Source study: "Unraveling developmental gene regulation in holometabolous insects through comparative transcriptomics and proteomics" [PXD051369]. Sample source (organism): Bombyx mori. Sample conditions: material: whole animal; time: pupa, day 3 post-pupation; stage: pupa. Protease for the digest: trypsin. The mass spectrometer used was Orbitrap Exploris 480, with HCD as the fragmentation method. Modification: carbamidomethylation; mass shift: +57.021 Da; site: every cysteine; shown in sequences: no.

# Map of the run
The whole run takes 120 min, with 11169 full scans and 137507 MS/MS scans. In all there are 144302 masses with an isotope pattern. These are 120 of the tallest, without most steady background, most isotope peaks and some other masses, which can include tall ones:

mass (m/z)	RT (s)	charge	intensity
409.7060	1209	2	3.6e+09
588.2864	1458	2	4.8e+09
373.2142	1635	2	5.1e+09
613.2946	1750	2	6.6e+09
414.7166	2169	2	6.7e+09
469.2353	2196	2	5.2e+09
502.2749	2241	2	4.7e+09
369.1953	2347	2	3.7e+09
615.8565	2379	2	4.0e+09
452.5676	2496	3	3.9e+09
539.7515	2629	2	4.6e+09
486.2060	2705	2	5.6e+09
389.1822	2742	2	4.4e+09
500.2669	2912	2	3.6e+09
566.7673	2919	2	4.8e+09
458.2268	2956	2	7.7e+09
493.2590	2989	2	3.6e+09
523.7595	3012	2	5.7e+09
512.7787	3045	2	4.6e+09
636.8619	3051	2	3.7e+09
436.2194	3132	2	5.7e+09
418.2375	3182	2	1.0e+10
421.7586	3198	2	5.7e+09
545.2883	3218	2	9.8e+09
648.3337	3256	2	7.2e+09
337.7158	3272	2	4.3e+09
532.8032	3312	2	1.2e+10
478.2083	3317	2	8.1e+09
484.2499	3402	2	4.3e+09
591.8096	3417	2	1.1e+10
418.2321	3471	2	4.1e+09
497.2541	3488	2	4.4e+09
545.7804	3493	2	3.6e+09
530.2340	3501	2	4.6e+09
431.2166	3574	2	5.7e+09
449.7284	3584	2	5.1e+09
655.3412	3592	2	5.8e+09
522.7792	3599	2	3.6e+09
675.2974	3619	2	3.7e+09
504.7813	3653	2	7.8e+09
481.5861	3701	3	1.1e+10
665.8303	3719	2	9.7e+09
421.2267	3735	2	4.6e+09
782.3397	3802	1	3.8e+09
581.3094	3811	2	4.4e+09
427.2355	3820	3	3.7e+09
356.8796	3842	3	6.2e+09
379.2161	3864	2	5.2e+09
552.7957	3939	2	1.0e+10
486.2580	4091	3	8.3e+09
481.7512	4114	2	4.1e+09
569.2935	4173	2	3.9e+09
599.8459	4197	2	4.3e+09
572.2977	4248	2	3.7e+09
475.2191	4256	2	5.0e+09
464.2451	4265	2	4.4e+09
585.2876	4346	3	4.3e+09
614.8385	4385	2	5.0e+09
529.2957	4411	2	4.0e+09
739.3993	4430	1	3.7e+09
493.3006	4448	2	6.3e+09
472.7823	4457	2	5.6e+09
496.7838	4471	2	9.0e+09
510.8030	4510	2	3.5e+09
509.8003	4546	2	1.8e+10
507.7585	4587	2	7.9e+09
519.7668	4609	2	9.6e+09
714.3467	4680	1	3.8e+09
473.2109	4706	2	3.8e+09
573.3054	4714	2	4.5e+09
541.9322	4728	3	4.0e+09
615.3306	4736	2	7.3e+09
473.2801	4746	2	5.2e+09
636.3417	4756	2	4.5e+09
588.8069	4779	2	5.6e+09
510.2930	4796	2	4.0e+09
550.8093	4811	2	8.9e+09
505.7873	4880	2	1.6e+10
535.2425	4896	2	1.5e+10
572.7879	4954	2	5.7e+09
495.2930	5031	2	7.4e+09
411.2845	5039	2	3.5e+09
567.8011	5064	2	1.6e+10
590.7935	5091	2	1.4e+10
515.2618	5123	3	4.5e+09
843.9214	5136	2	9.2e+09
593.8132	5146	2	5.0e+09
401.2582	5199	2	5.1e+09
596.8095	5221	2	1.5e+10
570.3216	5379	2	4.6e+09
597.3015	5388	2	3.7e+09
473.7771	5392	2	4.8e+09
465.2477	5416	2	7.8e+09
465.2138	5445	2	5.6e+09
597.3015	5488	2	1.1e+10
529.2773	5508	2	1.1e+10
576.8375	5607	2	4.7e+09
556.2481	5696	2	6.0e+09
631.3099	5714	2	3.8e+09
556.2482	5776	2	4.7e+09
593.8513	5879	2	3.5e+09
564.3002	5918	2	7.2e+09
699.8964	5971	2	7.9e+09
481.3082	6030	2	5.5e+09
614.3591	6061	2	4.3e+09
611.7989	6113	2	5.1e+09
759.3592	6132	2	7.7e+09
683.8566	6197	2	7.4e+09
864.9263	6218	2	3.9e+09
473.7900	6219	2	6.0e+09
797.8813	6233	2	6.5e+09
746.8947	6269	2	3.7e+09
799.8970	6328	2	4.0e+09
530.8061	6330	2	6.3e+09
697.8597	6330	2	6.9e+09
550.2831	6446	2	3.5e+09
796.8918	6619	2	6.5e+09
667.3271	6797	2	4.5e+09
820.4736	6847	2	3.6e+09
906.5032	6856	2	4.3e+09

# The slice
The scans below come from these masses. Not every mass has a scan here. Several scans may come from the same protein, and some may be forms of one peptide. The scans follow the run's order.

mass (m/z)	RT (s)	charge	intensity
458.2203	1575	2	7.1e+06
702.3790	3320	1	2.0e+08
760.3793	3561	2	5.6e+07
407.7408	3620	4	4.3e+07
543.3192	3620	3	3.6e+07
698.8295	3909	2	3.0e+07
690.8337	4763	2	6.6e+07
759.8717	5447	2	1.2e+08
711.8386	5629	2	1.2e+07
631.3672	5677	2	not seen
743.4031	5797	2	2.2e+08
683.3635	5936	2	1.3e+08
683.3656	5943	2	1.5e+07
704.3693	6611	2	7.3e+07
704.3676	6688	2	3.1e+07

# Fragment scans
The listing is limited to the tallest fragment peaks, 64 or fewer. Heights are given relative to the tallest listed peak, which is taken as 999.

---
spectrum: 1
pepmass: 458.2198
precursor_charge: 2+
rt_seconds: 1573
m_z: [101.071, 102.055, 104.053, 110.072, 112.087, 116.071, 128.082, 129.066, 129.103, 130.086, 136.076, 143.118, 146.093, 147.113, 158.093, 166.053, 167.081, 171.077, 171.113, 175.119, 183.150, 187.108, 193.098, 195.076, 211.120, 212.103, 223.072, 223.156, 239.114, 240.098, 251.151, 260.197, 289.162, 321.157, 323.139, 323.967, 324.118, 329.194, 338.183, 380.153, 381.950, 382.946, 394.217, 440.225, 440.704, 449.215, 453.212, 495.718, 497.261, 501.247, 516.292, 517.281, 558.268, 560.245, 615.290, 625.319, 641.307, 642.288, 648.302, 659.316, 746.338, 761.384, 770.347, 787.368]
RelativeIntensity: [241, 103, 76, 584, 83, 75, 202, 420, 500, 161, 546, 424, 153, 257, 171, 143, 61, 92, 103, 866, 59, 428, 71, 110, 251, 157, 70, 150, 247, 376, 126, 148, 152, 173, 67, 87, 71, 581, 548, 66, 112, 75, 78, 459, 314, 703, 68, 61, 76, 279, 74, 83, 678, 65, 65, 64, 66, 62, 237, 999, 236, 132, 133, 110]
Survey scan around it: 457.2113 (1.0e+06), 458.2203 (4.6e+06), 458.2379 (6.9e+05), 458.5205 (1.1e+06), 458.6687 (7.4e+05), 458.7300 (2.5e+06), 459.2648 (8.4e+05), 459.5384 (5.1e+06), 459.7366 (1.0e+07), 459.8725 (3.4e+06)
Suggested sequence: QQTGYYR
Conf.: near certain
Protein: Aminopeptidase (I3VR78)
Assignments: y5 = 659.32, y1 = 175.12, p-H2O++ = 449.22, y4 = 558.27, y2 = 338.18, imm. Y = 136.08, b2-NH3 = 240.10, y3 = 501.25, b2-H2O = 239.11, a1 = 101.07, y2-NH3 = 321.16, y1-NH3 = 158.09, y6-NH3 = 770.35, y6 = 787.37, imm. R-NH3 = 112.09, y5-H2O = 641.31, b5-H2O = 560.25, y5-NH3 = 642.29

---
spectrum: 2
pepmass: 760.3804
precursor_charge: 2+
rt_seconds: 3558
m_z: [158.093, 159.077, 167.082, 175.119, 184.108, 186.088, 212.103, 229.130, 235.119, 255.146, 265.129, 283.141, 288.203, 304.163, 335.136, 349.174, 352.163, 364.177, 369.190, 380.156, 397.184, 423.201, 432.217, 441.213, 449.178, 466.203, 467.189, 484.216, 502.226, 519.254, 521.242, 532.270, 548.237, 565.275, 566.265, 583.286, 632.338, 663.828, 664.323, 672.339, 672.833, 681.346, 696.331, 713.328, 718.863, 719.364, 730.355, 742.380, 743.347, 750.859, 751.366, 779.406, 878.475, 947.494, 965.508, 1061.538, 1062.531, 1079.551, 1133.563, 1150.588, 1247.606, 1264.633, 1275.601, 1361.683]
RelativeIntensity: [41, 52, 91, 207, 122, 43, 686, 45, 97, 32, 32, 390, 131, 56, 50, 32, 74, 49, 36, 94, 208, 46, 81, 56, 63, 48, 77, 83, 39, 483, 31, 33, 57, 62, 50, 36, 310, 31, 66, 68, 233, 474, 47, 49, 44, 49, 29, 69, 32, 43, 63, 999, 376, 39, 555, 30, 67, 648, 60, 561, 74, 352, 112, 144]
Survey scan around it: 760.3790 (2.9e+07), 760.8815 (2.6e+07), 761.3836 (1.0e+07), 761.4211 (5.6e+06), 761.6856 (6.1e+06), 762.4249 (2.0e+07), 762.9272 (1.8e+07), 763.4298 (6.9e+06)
Suggested sequence: SAPNANSVFISQER
Conf.: near certain
Protein: Aminopeptidase (I3VR78)
Assignments: y6 = 779.41, int PN = 212.10, y9 = 1079.55, y10 = 1150.59, y8 = 965.51, y4 = 519.25, y12++ = 681.35, int APN = 283.14, y7 = 878.48, y11 = 1264.63, y5 = 632.34, y12-NH3++ = 672.83, int PNAN = 397.18, y1 = 175.12, y12 = 1361.68, int PN-CO = 184.11, int PNANS = 484.22, y3 = 432.22, b4-H2O = 352.16, y11-NH3 = 1247.61, y12-H2O++ = 672.34, y9-NH3 = 1062.53, y10-NH3 = 1133.56, y2 = 304.16, b5 = 441.21, b2 = 159.08, b5-H2O = 423.20, int NA = 186.09, y1-NH3 = 158.09, y4-NH3 = 502.23, y8-H2O = 947.49, int PNANSV = 583.29, y9-H2O = 1061.54

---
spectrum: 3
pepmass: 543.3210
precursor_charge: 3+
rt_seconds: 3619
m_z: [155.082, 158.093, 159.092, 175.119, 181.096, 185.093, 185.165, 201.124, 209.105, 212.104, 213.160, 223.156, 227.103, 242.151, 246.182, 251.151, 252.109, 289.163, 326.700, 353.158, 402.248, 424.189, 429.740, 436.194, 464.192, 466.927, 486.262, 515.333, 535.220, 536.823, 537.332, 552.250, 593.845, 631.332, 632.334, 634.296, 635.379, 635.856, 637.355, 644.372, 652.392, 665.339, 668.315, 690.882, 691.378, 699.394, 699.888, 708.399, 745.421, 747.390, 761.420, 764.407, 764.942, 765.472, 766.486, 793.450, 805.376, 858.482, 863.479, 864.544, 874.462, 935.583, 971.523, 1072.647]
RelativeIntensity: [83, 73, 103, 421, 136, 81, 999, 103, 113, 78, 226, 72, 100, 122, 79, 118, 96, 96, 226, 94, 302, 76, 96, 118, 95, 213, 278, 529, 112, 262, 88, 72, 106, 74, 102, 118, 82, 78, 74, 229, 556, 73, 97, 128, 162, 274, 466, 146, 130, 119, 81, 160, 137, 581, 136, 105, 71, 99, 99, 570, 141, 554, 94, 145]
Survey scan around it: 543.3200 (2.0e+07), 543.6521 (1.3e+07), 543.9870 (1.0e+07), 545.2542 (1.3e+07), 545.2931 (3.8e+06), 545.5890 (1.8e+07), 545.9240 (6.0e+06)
Suggested sequence: VLQTNHAVIHLLNR
Conf.: near certain
Protein: Aminopeptidase (I3VR78)
Assignments: a2 = 185.17, y6 = 765.47, y7 = 864.54, y5 = 652.39, y8 = 935.58, y4 = 515.33, y12-NH3++ = 699.89, y1 = 175.12, y3 = 402.25, y12-H2O++ = 699.39, y9++ = 536.82, y11++ = 644.37, y5++ = 326.70, b2 = 213.16, b7 = 764.41, y12++ = 708.40, y9 = 1072.65, y13++ = 764.94, int LQ = 242.15, int IH = 251.15, int HA = 209.11, y10++ = 593.85, b8 = 863.48, int NH = 252.11, y2 = 289.16, int TNH = 353.16, y11-NH3++ = 635.86, y1-NH3 = 158.09, int IH-CO = 223.16

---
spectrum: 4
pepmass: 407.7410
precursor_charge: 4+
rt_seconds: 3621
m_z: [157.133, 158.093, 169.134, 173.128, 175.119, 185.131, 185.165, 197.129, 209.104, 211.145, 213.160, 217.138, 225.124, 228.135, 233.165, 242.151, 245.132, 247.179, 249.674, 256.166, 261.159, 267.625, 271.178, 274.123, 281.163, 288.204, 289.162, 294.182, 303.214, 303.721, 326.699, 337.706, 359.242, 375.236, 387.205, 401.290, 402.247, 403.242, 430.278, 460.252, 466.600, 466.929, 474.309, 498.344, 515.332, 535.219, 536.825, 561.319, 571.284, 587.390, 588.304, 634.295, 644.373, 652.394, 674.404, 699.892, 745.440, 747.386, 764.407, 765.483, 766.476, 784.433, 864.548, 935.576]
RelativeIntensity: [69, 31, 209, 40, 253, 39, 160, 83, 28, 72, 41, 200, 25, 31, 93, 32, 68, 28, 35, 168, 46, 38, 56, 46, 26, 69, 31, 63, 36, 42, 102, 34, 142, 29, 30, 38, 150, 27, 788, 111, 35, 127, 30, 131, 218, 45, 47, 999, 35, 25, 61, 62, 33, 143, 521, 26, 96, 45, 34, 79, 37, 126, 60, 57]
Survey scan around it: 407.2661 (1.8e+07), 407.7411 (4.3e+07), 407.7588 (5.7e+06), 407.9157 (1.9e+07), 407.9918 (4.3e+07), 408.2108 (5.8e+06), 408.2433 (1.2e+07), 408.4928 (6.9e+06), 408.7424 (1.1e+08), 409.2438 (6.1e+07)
Same neutral mass as scan 3, in a different charge state and at about the same time. Recurring here: that scan's y4, y5, y5++, y6, y7, y8, y9++ and y11++.
Suggested sequence: VLQTNHAVIHLLNR
Conf.: near certain
Protein: Aminopeptidase (I3VR78)
Assignments: y1 = 175.12, y4 = 515.33, a2 = 185.17, y3 = 402.25, y5 = 652.39, y5++ = 326.70, y6 = 765.48, y7 = 864.55, y8 = 935.58, y9++ = 536.83, b7-NH3 = 747.39, b2 = 213.16, b7 = 764.41, y11++ = 644.37, y2 = 289.16, y1-NH3 = 158.09, p-H2O++++ = 403.24, y12-NH3++ = 699.89

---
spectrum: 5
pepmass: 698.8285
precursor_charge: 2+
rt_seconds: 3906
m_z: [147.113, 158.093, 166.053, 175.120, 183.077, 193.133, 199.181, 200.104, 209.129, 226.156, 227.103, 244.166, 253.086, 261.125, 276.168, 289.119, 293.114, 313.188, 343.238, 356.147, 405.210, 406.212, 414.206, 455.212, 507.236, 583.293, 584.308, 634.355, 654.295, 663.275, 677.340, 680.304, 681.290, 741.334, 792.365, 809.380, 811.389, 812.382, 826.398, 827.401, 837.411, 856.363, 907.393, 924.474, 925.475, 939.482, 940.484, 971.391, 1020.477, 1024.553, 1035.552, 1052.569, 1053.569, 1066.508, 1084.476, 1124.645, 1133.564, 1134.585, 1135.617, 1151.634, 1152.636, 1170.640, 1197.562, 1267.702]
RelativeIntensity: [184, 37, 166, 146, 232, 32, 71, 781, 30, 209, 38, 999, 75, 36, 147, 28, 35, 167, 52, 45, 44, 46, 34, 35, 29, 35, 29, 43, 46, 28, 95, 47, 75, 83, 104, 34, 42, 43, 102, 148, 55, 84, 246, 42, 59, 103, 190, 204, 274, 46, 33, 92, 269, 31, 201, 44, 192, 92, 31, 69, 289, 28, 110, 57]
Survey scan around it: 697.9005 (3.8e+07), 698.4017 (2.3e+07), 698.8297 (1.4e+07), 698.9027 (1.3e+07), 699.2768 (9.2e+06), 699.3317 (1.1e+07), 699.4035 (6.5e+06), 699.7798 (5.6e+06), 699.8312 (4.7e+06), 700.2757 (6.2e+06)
Suggested sequence: AQILDDSFNM[+15.9949]AR
Conf.: near certain
Protein: Aminopeptidase (I3VR78)
Assignments: b2 = 200.10, y9-CH4SO = 1020.48, y8-CH4SO = 907.39, b2-NH3 = 183.08, y8 = 971.39, y9 = 1084.48, y10-CH4SO = 1133.56, b3 = 313.19, y1 = 175.12, y10 = 1197.56, y7-CH4SO = 792.37, y6-CH4SO = 677.34, y7 = 856.36, y6 = 741.33, y1-NH3 = 158.09, y4 = 507.24
Likely co-fragmented peptide: KPEEVQDILVPK (2+), giving y1 = 147.11, b2 = 226.16, y2 = 244.17, y3 = 343.24, b7 = 826.40, b8 = 939.48, b9 = 1052.57, b10 = 1151.63

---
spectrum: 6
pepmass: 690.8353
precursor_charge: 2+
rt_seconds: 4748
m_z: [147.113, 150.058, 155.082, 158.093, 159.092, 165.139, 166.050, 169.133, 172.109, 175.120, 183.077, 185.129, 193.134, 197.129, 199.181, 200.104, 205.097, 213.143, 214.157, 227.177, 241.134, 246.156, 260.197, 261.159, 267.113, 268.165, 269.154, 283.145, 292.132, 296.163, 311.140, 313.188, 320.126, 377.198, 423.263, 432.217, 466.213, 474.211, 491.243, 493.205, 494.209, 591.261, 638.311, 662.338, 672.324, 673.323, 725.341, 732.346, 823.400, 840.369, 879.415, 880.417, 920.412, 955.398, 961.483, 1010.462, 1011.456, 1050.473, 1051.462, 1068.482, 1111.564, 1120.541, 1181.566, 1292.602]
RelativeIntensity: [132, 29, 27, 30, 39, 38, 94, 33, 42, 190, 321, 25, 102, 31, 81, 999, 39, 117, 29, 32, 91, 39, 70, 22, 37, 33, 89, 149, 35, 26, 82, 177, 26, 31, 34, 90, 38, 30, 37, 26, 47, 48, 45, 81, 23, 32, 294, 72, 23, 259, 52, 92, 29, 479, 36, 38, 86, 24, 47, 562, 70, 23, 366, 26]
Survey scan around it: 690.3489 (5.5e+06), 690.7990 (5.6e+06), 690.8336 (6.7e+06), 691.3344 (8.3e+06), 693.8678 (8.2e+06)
Against scan 5, this peptide measures about 15.99 Da lighter. The peaks in common include that scan's b2, b3 and y1. Moved by the same mass: that scan's y4 to 491.24, y6 to 725.34, y7 to 840.37, y8 to 955.40, y9 to 1068.48.
Suggested sequence: AQILDDSFNMAR
Conf.: near certain
Protein: Aminopeptidase (I3VR78)
Assignments: b2 = 200.10, y9 = 1068.48, y8 = 955.40, y10 = 1181.57, b2-NH3 = 183.08, y6 = 725.34, y7 = 840.37, y1 = 175.12, b3 = 313.19, int IL-CO = 199.18, y9-NH3 = 1051.46, y5 = 638.31, a2 = 172.11, y2 = 246.16, y4 = 491.24, int IL = 227.18, y3 = 377.20, y4-NH3 = 474.21, y1-NH3 = 158.09, y11-NH3 = 1292.60, b3-NH3 = 296.16, y9-H2O = 1050.47

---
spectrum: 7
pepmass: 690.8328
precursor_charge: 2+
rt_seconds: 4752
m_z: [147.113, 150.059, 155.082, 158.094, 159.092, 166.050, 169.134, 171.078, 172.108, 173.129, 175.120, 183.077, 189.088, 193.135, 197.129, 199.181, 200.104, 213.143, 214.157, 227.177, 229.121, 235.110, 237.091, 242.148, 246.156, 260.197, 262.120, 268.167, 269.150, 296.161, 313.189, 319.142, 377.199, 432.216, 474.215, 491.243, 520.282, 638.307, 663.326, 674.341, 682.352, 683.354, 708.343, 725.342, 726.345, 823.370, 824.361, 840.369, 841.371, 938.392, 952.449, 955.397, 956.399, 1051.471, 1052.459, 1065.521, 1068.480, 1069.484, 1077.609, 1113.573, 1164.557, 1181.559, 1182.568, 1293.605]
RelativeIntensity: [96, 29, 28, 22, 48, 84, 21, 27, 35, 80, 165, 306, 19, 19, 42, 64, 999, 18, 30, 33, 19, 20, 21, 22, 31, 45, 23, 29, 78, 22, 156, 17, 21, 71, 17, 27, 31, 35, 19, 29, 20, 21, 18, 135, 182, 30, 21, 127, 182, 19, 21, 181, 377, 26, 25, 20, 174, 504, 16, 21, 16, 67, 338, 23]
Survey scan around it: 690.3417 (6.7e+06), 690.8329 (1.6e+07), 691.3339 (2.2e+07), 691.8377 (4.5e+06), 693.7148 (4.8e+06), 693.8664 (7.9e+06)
The same precursor as scan 6 and at about the same time. Recurring here: that scan's y3, y4, y5, y6, y7, y8, y9 and y10.
Suggested sequence: AQILDDSFNMAR
Conf.: near certain
Protein: Aminopeptidase (I3VR78)
Assignments: b2 = 200.10, b2-NH3 = 183.08, y8 = 955.40, y9 = 1068.48, y1 = 175.12, b3 = 313.19, y6 = 725.34, y7 = 840.37, y10 = 1181.56, int IL-CO = 199.18, a2 = 172.11, y5 = 638.31, int IL = 227.18, y2 = 246.16, int QI-CO = 214.16, y4 = 491.24, int FN = 262.12, b3-NH3 = 296.16, y1-NH3 = 158.09, int QI = 242.15, y3 = 377.20, int SF = 235.11, y4-NH3 = 474.22

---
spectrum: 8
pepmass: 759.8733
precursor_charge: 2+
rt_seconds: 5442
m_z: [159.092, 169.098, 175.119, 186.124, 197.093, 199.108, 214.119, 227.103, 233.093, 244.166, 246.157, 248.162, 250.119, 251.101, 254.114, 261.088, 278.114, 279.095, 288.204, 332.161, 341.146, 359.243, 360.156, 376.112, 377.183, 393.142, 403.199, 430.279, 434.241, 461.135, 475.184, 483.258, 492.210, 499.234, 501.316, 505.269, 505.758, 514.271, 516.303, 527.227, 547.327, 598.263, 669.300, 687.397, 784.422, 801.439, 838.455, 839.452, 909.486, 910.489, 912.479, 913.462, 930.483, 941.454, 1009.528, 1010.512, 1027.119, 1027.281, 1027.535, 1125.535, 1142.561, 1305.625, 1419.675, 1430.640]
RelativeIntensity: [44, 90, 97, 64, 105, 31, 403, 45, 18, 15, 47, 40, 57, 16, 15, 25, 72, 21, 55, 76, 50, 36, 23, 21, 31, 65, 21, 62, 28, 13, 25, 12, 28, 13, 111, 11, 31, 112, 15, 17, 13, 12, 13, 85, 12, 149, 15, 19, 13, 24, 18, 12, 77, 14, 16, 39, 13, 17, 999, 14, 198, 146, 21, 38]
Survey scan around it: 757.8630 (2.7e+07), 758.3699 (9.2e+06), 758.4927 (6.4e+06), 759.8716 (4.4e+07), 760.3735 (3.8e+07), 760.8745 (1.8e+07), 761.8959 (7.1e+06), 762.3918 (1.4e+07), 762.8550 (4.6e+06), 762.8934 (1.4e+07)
Suggested sequence: VNYDPENWAALAR
Conf.: near certain
Protein: Aminopeptidase (I3VR78)
Assignments: y9 = 1027.54, b2 = 214.12, y10 = 1142.56, y7 = 801.44, y11 = 1305.63, y9++ = 514.27, y5 = 501.32, b2-NH3 = 197.09, y1 = 175.12, y6 = 687.40, y8 = 930.48, int NY = 278.11, int NYD = 393.14, a2 = 186.12, y4 = 430.28, int NY-CO = 250.12, int PEN = 341.15, y2 = 246.16, int PE = 227.10, imm. W = 159.09, y9-NH3 = 1010.51, y3 = 359.24, y9-NH3++ = 505.76, b3 = 377.18, int PE-CO = 199.11, b4 = 492.21, b4-NH3 = 475.18, b3-NH3 = 360.16, y12 = 1419.68, y8-H2O = 912.48, int PENW = 527.23, y9-H2O = 1009.53, y10-NH3 = 1125.54, int PENWAA = 669.30, y8-NH3 = 913.46, int PENWA = 598.26, y9-H2O++ = 505.27

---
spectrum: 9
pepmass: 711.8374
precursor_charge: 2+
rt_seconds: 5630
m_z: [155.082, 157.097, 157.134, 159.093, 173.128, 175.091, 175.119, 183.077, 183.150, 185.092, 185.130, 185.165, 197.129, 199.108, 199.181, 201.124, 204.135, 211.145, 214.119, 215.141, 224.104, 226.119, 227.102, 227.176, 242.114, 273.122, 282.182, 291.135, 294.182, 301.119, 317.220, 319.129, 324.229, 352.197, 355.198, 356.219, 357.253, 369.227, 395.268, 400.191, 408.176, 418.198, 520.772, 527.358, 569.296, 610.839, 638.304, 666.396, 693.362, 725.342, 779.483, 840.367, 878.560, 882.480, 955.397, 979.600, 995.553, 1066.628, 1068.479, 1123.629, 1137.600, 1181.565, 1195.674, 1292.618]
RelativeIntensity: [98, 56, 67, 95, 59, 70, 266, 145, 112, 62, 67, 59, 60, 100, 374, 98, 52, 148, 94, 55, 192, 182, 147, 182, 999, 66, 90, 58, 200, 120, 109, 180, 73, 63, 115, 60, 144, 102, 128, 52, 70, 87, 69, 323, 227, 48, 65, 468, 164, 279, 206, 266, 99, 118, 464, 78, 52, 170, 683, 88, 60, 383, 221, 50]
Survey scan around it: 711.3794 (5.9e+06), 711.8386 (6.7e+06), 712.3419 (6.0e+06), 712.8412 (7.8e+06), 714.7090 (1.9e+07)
Compared with scan 6, the neutral mass is about 42.00 Da heavier. Shared peaks include that scan's y1, y5, y6, y7, y8, y9 and y10. Shifted by that mass: scan 6's b2 to 242.11, b3 to 355.20.
Suggested sequence: [+42.0106]-AQILDDSFNMAR
Conf.: likely
Protein: Aminopeptidase (I3VR78), if the peptide is right
Assignments: b2 = 242.11, y9 = 1068.48, y8 = 955.40, y10 = 1181.57, y6 = 725.34, y7 = 840.37, y1 = 175.12, b2-H2O = 224.10, b3 = 355.20, a2 = 214.12, y5 = 638.30

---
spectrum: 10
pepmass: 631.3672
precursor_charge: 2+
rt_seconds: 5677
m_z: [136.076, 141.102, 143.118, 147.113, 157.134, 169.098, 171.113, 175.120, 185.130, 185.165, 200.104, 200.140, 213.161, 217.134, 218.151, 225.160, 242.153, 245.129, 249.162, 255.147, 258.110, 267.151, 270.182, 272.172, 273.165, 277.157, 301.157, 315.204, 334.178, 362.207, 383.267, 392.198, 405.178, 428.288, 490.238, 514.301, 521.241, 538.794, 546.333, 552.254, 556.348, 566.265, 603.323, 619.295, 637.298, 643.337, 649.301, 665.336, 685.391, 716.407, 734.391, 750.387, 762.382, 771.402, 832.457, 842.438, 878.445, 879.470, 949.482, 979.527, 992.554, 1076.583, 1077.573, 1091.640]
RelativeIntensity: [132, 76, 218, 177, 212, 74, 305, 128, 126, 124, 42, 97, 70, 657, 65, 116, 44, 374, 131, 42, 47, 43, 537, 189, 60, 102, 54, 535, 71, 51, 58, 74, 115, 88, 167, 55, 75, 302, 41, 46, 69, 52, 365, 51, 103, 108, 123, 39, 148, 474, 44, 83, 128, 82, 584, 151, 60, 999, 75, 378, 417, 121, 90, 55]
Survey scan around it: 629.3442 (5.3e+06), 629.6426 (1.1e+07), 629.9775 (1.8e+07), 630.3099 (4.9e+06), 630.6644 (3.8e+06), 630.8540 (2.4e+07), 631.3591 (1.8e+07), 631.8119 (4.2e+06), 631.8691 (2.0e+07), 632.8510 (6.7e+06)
Suggested sequence: GLVIYIINNSR
Conf.: near certain
Protein: Aminopeptidase (I3VR78)
Assignments: y7 = 879.47, b3 = 270.18, y6 = 716.41, y8 = 992.55, y5 = 603.32, b2 = 171.11, a2 = 143.12, y4 = 490.24, imm. Y = 136.08, y1 = 175.12, b4 = 383.27, b5 = 546.33
Likely co-fragmented peptide: IAPFFEQLPAK (2+), giving y1 = 147.11, b2 = 185.13, y2 = 218.15, y3 = 315.20, y4 = 428.29, y5 = 556.35, y6 = 685.39, y7 = 832.46, y8 = 979.53, y9 = 1076.58

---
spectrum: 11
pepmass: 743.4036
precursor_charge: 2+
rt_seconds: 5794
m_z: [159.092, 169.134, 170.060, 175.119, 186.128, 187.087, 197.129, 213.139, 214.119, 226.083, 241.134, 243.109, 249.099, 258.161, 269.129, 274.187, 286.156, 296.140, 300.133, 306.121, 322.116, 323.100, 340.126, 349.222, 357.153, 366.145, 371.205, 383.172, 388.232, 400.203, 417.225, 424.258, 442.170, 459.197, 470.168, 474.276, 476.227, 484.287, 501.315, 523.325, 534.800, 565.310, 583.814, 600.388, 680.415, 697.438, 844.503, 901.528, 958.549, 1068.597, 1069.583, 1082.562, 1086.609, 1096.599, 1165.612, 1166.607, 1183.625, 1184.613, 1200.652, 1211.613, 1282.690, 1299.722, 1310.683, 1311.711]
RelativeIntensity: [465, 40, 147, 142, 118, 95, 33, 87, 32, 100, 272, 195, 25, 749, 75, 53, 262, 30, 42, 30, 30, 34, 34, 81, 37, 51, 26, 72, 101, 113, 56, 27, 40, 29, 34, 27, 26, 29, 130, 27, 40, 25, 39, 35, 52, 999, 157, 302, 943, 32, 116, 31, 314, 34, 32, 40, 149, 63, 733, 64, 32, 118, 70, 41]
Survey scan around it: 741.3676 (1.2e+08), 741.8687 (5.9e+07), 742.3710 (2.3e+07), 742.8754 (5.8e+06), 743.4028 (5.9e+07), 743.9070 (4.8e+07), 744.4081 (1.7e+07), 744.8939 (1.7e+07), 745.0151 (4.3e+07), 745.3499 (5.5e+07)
Suggested sequence: WVNQGGFPVLNVR
Conf.: near certain
Protein: Aminopeptidase (I3VR78)
Assignments: y6 = 697.44, y9 = 958.55, a2 = 258.16, y11 = 1200.65, imm. W = 159.09, y10 = 1086.61, y8 = 901.53, b2 = 286.16, int NQ = 243.11, y7 = 844.50, y11-NH3 = 1183.63, y1 = 175.12, y4 = 501.32, y12 = 1299.72, y10-NH3 = 1069.58, b3 = 400.20, y3 = 388.23, y6++ = 349.22, b3-NH3 = 383.17, y2 = 274.19, y6-NH3 = 680.42, int NQG = 300.13, int PV-CO = 169.13, int NQGG = 357.15, y5 = 600.39, int PV = 197.13, y12-NH3 = 1282.69, int VN = 214.12, y4-NH3 = 484.29, int PVLNV = 523.33, int PVLN = 424.26, y3-NH3 = 371.21

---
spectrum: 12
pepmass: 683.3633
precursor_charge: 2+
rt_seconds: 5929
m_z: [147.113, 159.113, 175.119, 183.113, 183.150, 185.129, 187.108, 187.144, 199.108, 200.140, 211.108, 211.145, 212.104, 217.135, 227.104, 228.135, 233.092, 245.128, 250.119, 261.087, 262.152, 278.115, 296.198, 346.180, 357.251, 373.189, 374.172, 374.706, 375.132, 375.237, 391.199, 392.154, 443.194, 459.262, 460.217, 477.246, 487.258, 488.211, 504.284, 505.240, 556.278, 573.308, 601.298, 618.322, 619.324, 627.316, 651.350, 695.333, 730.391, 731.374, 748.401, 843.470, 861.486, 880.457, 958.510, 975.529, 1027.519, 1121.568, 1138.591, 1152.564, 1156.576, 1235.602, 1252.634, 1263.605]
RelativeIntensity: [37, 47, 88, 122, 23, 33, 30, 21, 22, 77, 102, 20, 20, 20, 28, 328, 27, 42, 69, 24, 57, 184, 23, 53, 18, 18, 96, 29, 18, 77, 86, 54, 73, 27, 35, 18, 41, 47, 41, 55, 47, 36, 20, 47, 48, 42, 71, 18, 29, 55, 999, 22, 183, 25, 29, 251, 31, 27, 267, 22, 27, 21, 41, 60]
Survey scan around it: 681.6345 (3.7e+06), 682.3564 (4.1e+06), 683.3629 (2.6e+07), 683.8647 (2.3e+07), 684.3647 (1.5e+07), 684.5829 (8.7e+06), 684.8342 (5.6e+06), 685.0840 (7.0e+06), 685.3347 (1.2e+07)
Suggested sequence: LNYNLPFEISR
Conf.: near certain
Protein: Aminopeptidase (I3VR78)
Assignments: y6 = 748.40, b2 = 228.14, y9 = 1138.59, y8 = 975.53, int NY = 278.12, y7 = 861.49, b2-NH3 = 211.11, b3-NH3 = 374.17, y1 = 175.12, b3 = 391.20, a2 = 200.14, y3 = 375.24, y5 = 651.35, int NY-CO = 250.12, y2 = 262.15, y6-NH3 = 731.37, b4 = 505.24, int NYN = 392.15, b4-NH3 = 488.21, b5 = 618.32, y2-NH3 = 245.13, y10 = 1252.63, y4 = 504.28, y4-NH3 = 487.26, y6++ = 374.71, y6-H2O = 730.39, y8-NH3 = 958.51, y9-NH3 = 1121.57, int LP-CO = 183.15, y7-H2O = 843.47, y10-NH3 = 1235.60, int LP = 211.15, b5-NH3 = 601.30, b3-H2O = 373.19, a4 = 477.25

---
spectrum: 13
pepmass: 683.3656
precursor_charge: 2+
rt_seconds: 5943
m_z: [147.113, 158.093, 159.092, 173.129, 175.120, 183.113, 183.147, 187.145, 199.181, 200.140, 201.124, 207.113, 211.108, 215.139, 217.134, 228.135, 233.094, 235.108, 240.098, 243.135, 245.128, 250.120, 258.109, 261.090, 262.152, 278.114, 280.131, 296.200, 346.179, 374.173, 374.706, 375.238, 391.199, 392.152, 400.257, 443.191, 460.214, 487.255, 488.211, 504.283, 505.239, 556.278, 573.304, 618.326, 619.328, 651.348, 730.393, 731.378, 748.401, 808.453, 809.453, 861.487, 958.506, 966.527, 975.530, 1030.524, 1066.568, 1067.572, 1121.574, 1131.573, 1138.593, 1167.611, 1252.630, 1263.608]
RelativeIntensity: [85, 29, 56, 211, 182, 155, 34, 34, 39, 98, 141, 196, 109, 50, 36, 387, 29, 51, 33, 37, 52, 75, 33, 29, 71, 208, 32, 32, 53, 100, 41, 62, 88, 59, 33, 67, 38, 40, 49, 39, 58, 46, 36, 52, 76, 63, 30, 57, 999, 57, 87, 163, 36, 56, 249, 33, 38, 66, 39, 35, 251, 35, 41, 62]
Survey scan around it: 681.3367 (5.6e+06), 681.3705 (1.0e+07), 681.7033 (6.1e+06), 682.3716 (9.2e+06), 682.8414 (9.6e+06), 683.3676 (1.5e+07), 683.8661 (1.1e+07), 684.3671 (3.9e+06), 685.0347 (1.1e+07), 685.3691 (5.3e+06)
Same precursor as scan 12 and at about the same time. Recurring here: that scan's y4, y5, y6, y6++, y7, y8, y9 and y10.
Suggested sequence: LNYNLPFEISR
Conf.: near certain
Protein: Aminopeptidase (I3VR78)
Assignments: y6 = 748.40, b2 = 228.14, y9 = 1138.59, y8 = 975.53, int IS-CO = 173.13, int NY = 278.11, y1 = 175.12, y7 = 861.49, int IS-H2O = 183.11, int IS = 201.12, b2-NH3 = 211.11, b3-NH3 = 374.17, a2 = 200.14, b3 = 391.20, int NY-CO = 250.12, y2 = 262.15, y5 = 651.35, y3 = 375.24, b4 = 505.24, y6-NH3 = 731.38, y2-NH3 = 245.13, b5 = 618.33, int EI-CO = 215.14, b4-NH3 = 488.21, y10 = 1252.63, y6++ = 374.71, y4-NH3 = 487.26, y4 = 504.28, y9-NH3 = 1121.57, int EI = 243.14, y8-NH3 = 958.51, y6-H2O = 730.39, y1-NH3 = 158.09

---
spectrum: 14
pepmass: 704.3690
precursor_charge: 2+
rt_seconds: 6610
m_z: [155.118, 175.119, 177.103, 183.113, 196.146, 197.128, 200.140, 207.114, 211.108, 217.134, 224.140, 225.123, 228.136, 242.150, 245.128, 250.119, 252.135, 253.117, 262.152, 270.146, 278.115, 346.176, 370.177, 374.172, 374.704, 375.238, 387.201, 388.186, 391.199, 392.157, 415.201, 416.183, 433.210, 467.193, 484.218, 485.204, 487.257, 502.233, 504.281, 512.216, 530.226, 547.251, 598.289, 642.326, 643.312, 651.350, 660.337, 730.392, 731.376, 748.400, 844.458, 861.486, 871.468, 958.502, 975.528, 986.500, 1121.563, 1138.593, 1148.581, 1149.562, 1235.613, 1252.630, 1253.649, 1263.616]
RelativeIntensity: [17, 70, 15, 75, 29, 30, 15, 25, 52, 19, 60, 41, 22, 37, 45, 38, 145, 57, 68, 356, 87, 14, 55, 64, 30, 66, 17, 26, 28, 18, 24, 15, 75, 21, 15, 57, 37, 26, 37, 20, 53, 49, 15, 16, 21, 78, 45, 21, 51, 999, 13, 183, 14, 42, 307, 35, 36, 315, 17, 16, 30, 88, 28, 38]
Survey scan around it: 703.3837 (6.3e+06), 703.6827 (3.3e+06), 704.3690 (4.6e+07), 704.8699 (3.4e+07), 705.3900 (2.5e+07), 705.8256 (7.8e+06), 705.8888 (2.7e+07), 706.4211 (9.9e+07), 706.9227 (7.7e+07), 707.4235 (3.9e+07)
Suggested sequence: [+42.0106]-LNYNLPFEISR
Conf.: long shot
Protein: Aminopeptidase (I3VR78), if the peptide is right
Assignments: y6 = 748.40, b2 = 270.15, y9 = 1138.59, y8 = 975.53, y7 = 861.49, b2-H2O = 252.14, y10 = 1252.63, int NY = 278.12, y5 = 651.35, b3 = 433.21, y1 = 175.12, y2 = 262.15, y3 = 375.24, int PFE = 374.17, b2-NH3 = 253.12, b4-NH3 = 530.23, y6-NH3 = 731.38, b4 = 547.25, b5 = 660.34, y2-NH3 = 245.13, y8-NH3 = 958.50, int NY-CO = 250.12, a2 = 242.15, y4 = 504.28, y4-NH3 = 487.26, y9-NH3 = 1121.56, y6++ = 374.70, y10-NH3 = 1235.61, int YNL = 391.20, b3-H2O = 415.20, int NL = 228.14, y6-H2O = 730.39, b5-NH3 = 643.31, int NYN = 392.16, b5-H2O = 642.33, int NL-CO = 200.14, b3-NH3 = 416.18, y7-NH3 = 844.46

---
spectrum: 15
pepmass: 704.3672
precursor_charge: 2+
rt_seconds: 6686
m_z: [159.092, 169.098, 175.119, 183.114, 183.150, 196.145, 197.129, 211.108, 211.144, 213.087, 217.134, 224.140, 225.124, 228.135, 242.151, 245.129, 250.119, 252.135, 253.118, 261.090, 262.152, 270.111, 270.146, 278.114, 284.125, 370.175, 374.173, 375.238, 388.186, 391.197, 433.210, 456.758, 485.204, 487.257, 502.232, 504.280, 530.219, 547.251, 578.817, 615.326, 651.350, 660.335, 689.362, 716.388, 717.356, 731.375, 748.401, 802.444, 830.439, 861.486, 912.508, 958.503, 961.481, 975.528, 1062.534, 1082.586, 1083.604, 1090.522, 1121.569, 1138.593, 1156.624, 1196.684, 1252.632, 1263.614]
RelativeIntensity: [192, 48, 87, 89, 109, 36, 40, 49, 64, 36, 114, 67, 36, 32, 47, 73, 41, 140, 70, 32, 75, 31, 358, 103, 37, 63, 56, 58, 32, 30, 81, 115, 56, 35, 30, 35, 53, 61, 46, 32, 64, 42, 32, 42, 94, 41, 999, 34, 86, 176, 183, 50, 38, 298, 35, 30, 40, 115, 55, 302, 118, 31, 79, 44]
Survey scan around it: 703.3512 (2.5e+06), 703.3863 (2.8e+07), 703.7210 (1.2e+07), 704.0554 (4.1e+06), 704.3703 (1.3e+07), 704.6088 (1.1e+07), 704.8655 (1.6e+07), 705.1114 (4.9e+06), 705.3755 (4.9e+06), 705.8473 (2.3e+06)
Compared with scan 13, this peptide measures about 42.00 Da heavier. Shared peaks include that scan's y3, y4, y5, y6, y7, y8, y9 and y10. Shifted by that mass: scan 13's b2 to 270.15, b3 to 433.21, b4 to 547.25, b5 to 660.34.
Suggested sequence: [+42.0106]-LNYNLPFEISR
Conf.: likely
Protein: Aminopeptidase (I3VR78), if the peptide is right
Assignments: y6 = 748.40, b2 = 270.15, y9 = 1138.59, y8 = 975.53, y7 = 861.49, b2-H2O = 252.14, int PF-CO = 217.13, int LP-CO = 183.15, int NY = 278.11, y1 = 175.12, b3 = 433.21, y10 = 1252.63, y2 = 262.15, int PF = 245.13, b2-NH3 = 253.12, y5 = 651.35, int LP = 211.14, b4 = 547.25, y3 = 375.24, int PFE = 374.17, y9-NH3 = 1121.57, y8-NH3 = 958.50, a2 = 242.15, b5 = 660.34, int NY-CO = 250.12, y6-NH3 = 731.38, y4 = 504.28, y4-NH3 = 487.26, int NL = 228.14, int YNL = 391.20

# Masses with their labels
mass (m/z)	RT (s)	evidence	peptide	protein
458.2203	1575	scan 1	QQTGYYR	Aminopeptidase (I3VR78)
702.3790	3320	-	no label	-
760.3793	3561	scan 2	SAPNANSVFISQER	Aminopeptidase (I3VR78)
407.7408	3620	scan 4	VLQTNHAVIHLLNR	Aminopeptidase (I3VR78)
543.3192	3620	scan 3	VLQTNHAVIHLLNR	Aminopeptidase (I3VR78)
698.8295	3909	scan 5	AQILDDSFNM[+15.9949]AR	Aminopeptidase (I3VR78)
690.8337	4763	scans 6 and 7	AQILDDSFNMAR	Aminopeptidase (I3VR78)
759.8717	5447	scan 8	VNYDPENWAALAR	Aminopeptidase (I3VR78)
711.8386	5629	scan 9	[+42.0106]-AQILDDSFNMAR (uncertain)	Aminopeptidase (I3VR78), if the peptide is right
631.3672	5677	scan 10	GLVIYIINNSR	Aminopeptidase (I3VR78)
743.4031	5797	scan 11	WVNQGGFPVLNVR	Aminopeptidase (I3VR78)
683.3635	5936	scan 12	LNYNLPFEISR	Aminopeptidase (I3VR78)
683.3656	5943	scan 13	LNYNLPFEISR	Aminopeptidase (I3VR78)
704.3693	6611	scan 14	[+42.0106]-LNYNLPFEISR (only a guess)	Aminopeptidase (I3VR78), if the peptide is right
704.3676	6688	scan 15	[+42.0106]-LNYNLPFEISR (uncertain)	Aminopeptidase (I3VR78), if the peptide is right

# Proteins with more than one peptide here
- Scans 1, 2, 3, 4, 5, 6, 7, 8, 10, 11, 12 and 13: 8 peptides of Aminopeptidase (I3VR78). These scans cover residues 447-457, 491-503, 505-518, 579-624 and 628-638 of its 939 residues. Scans 9, 14 and 15 may belong here too.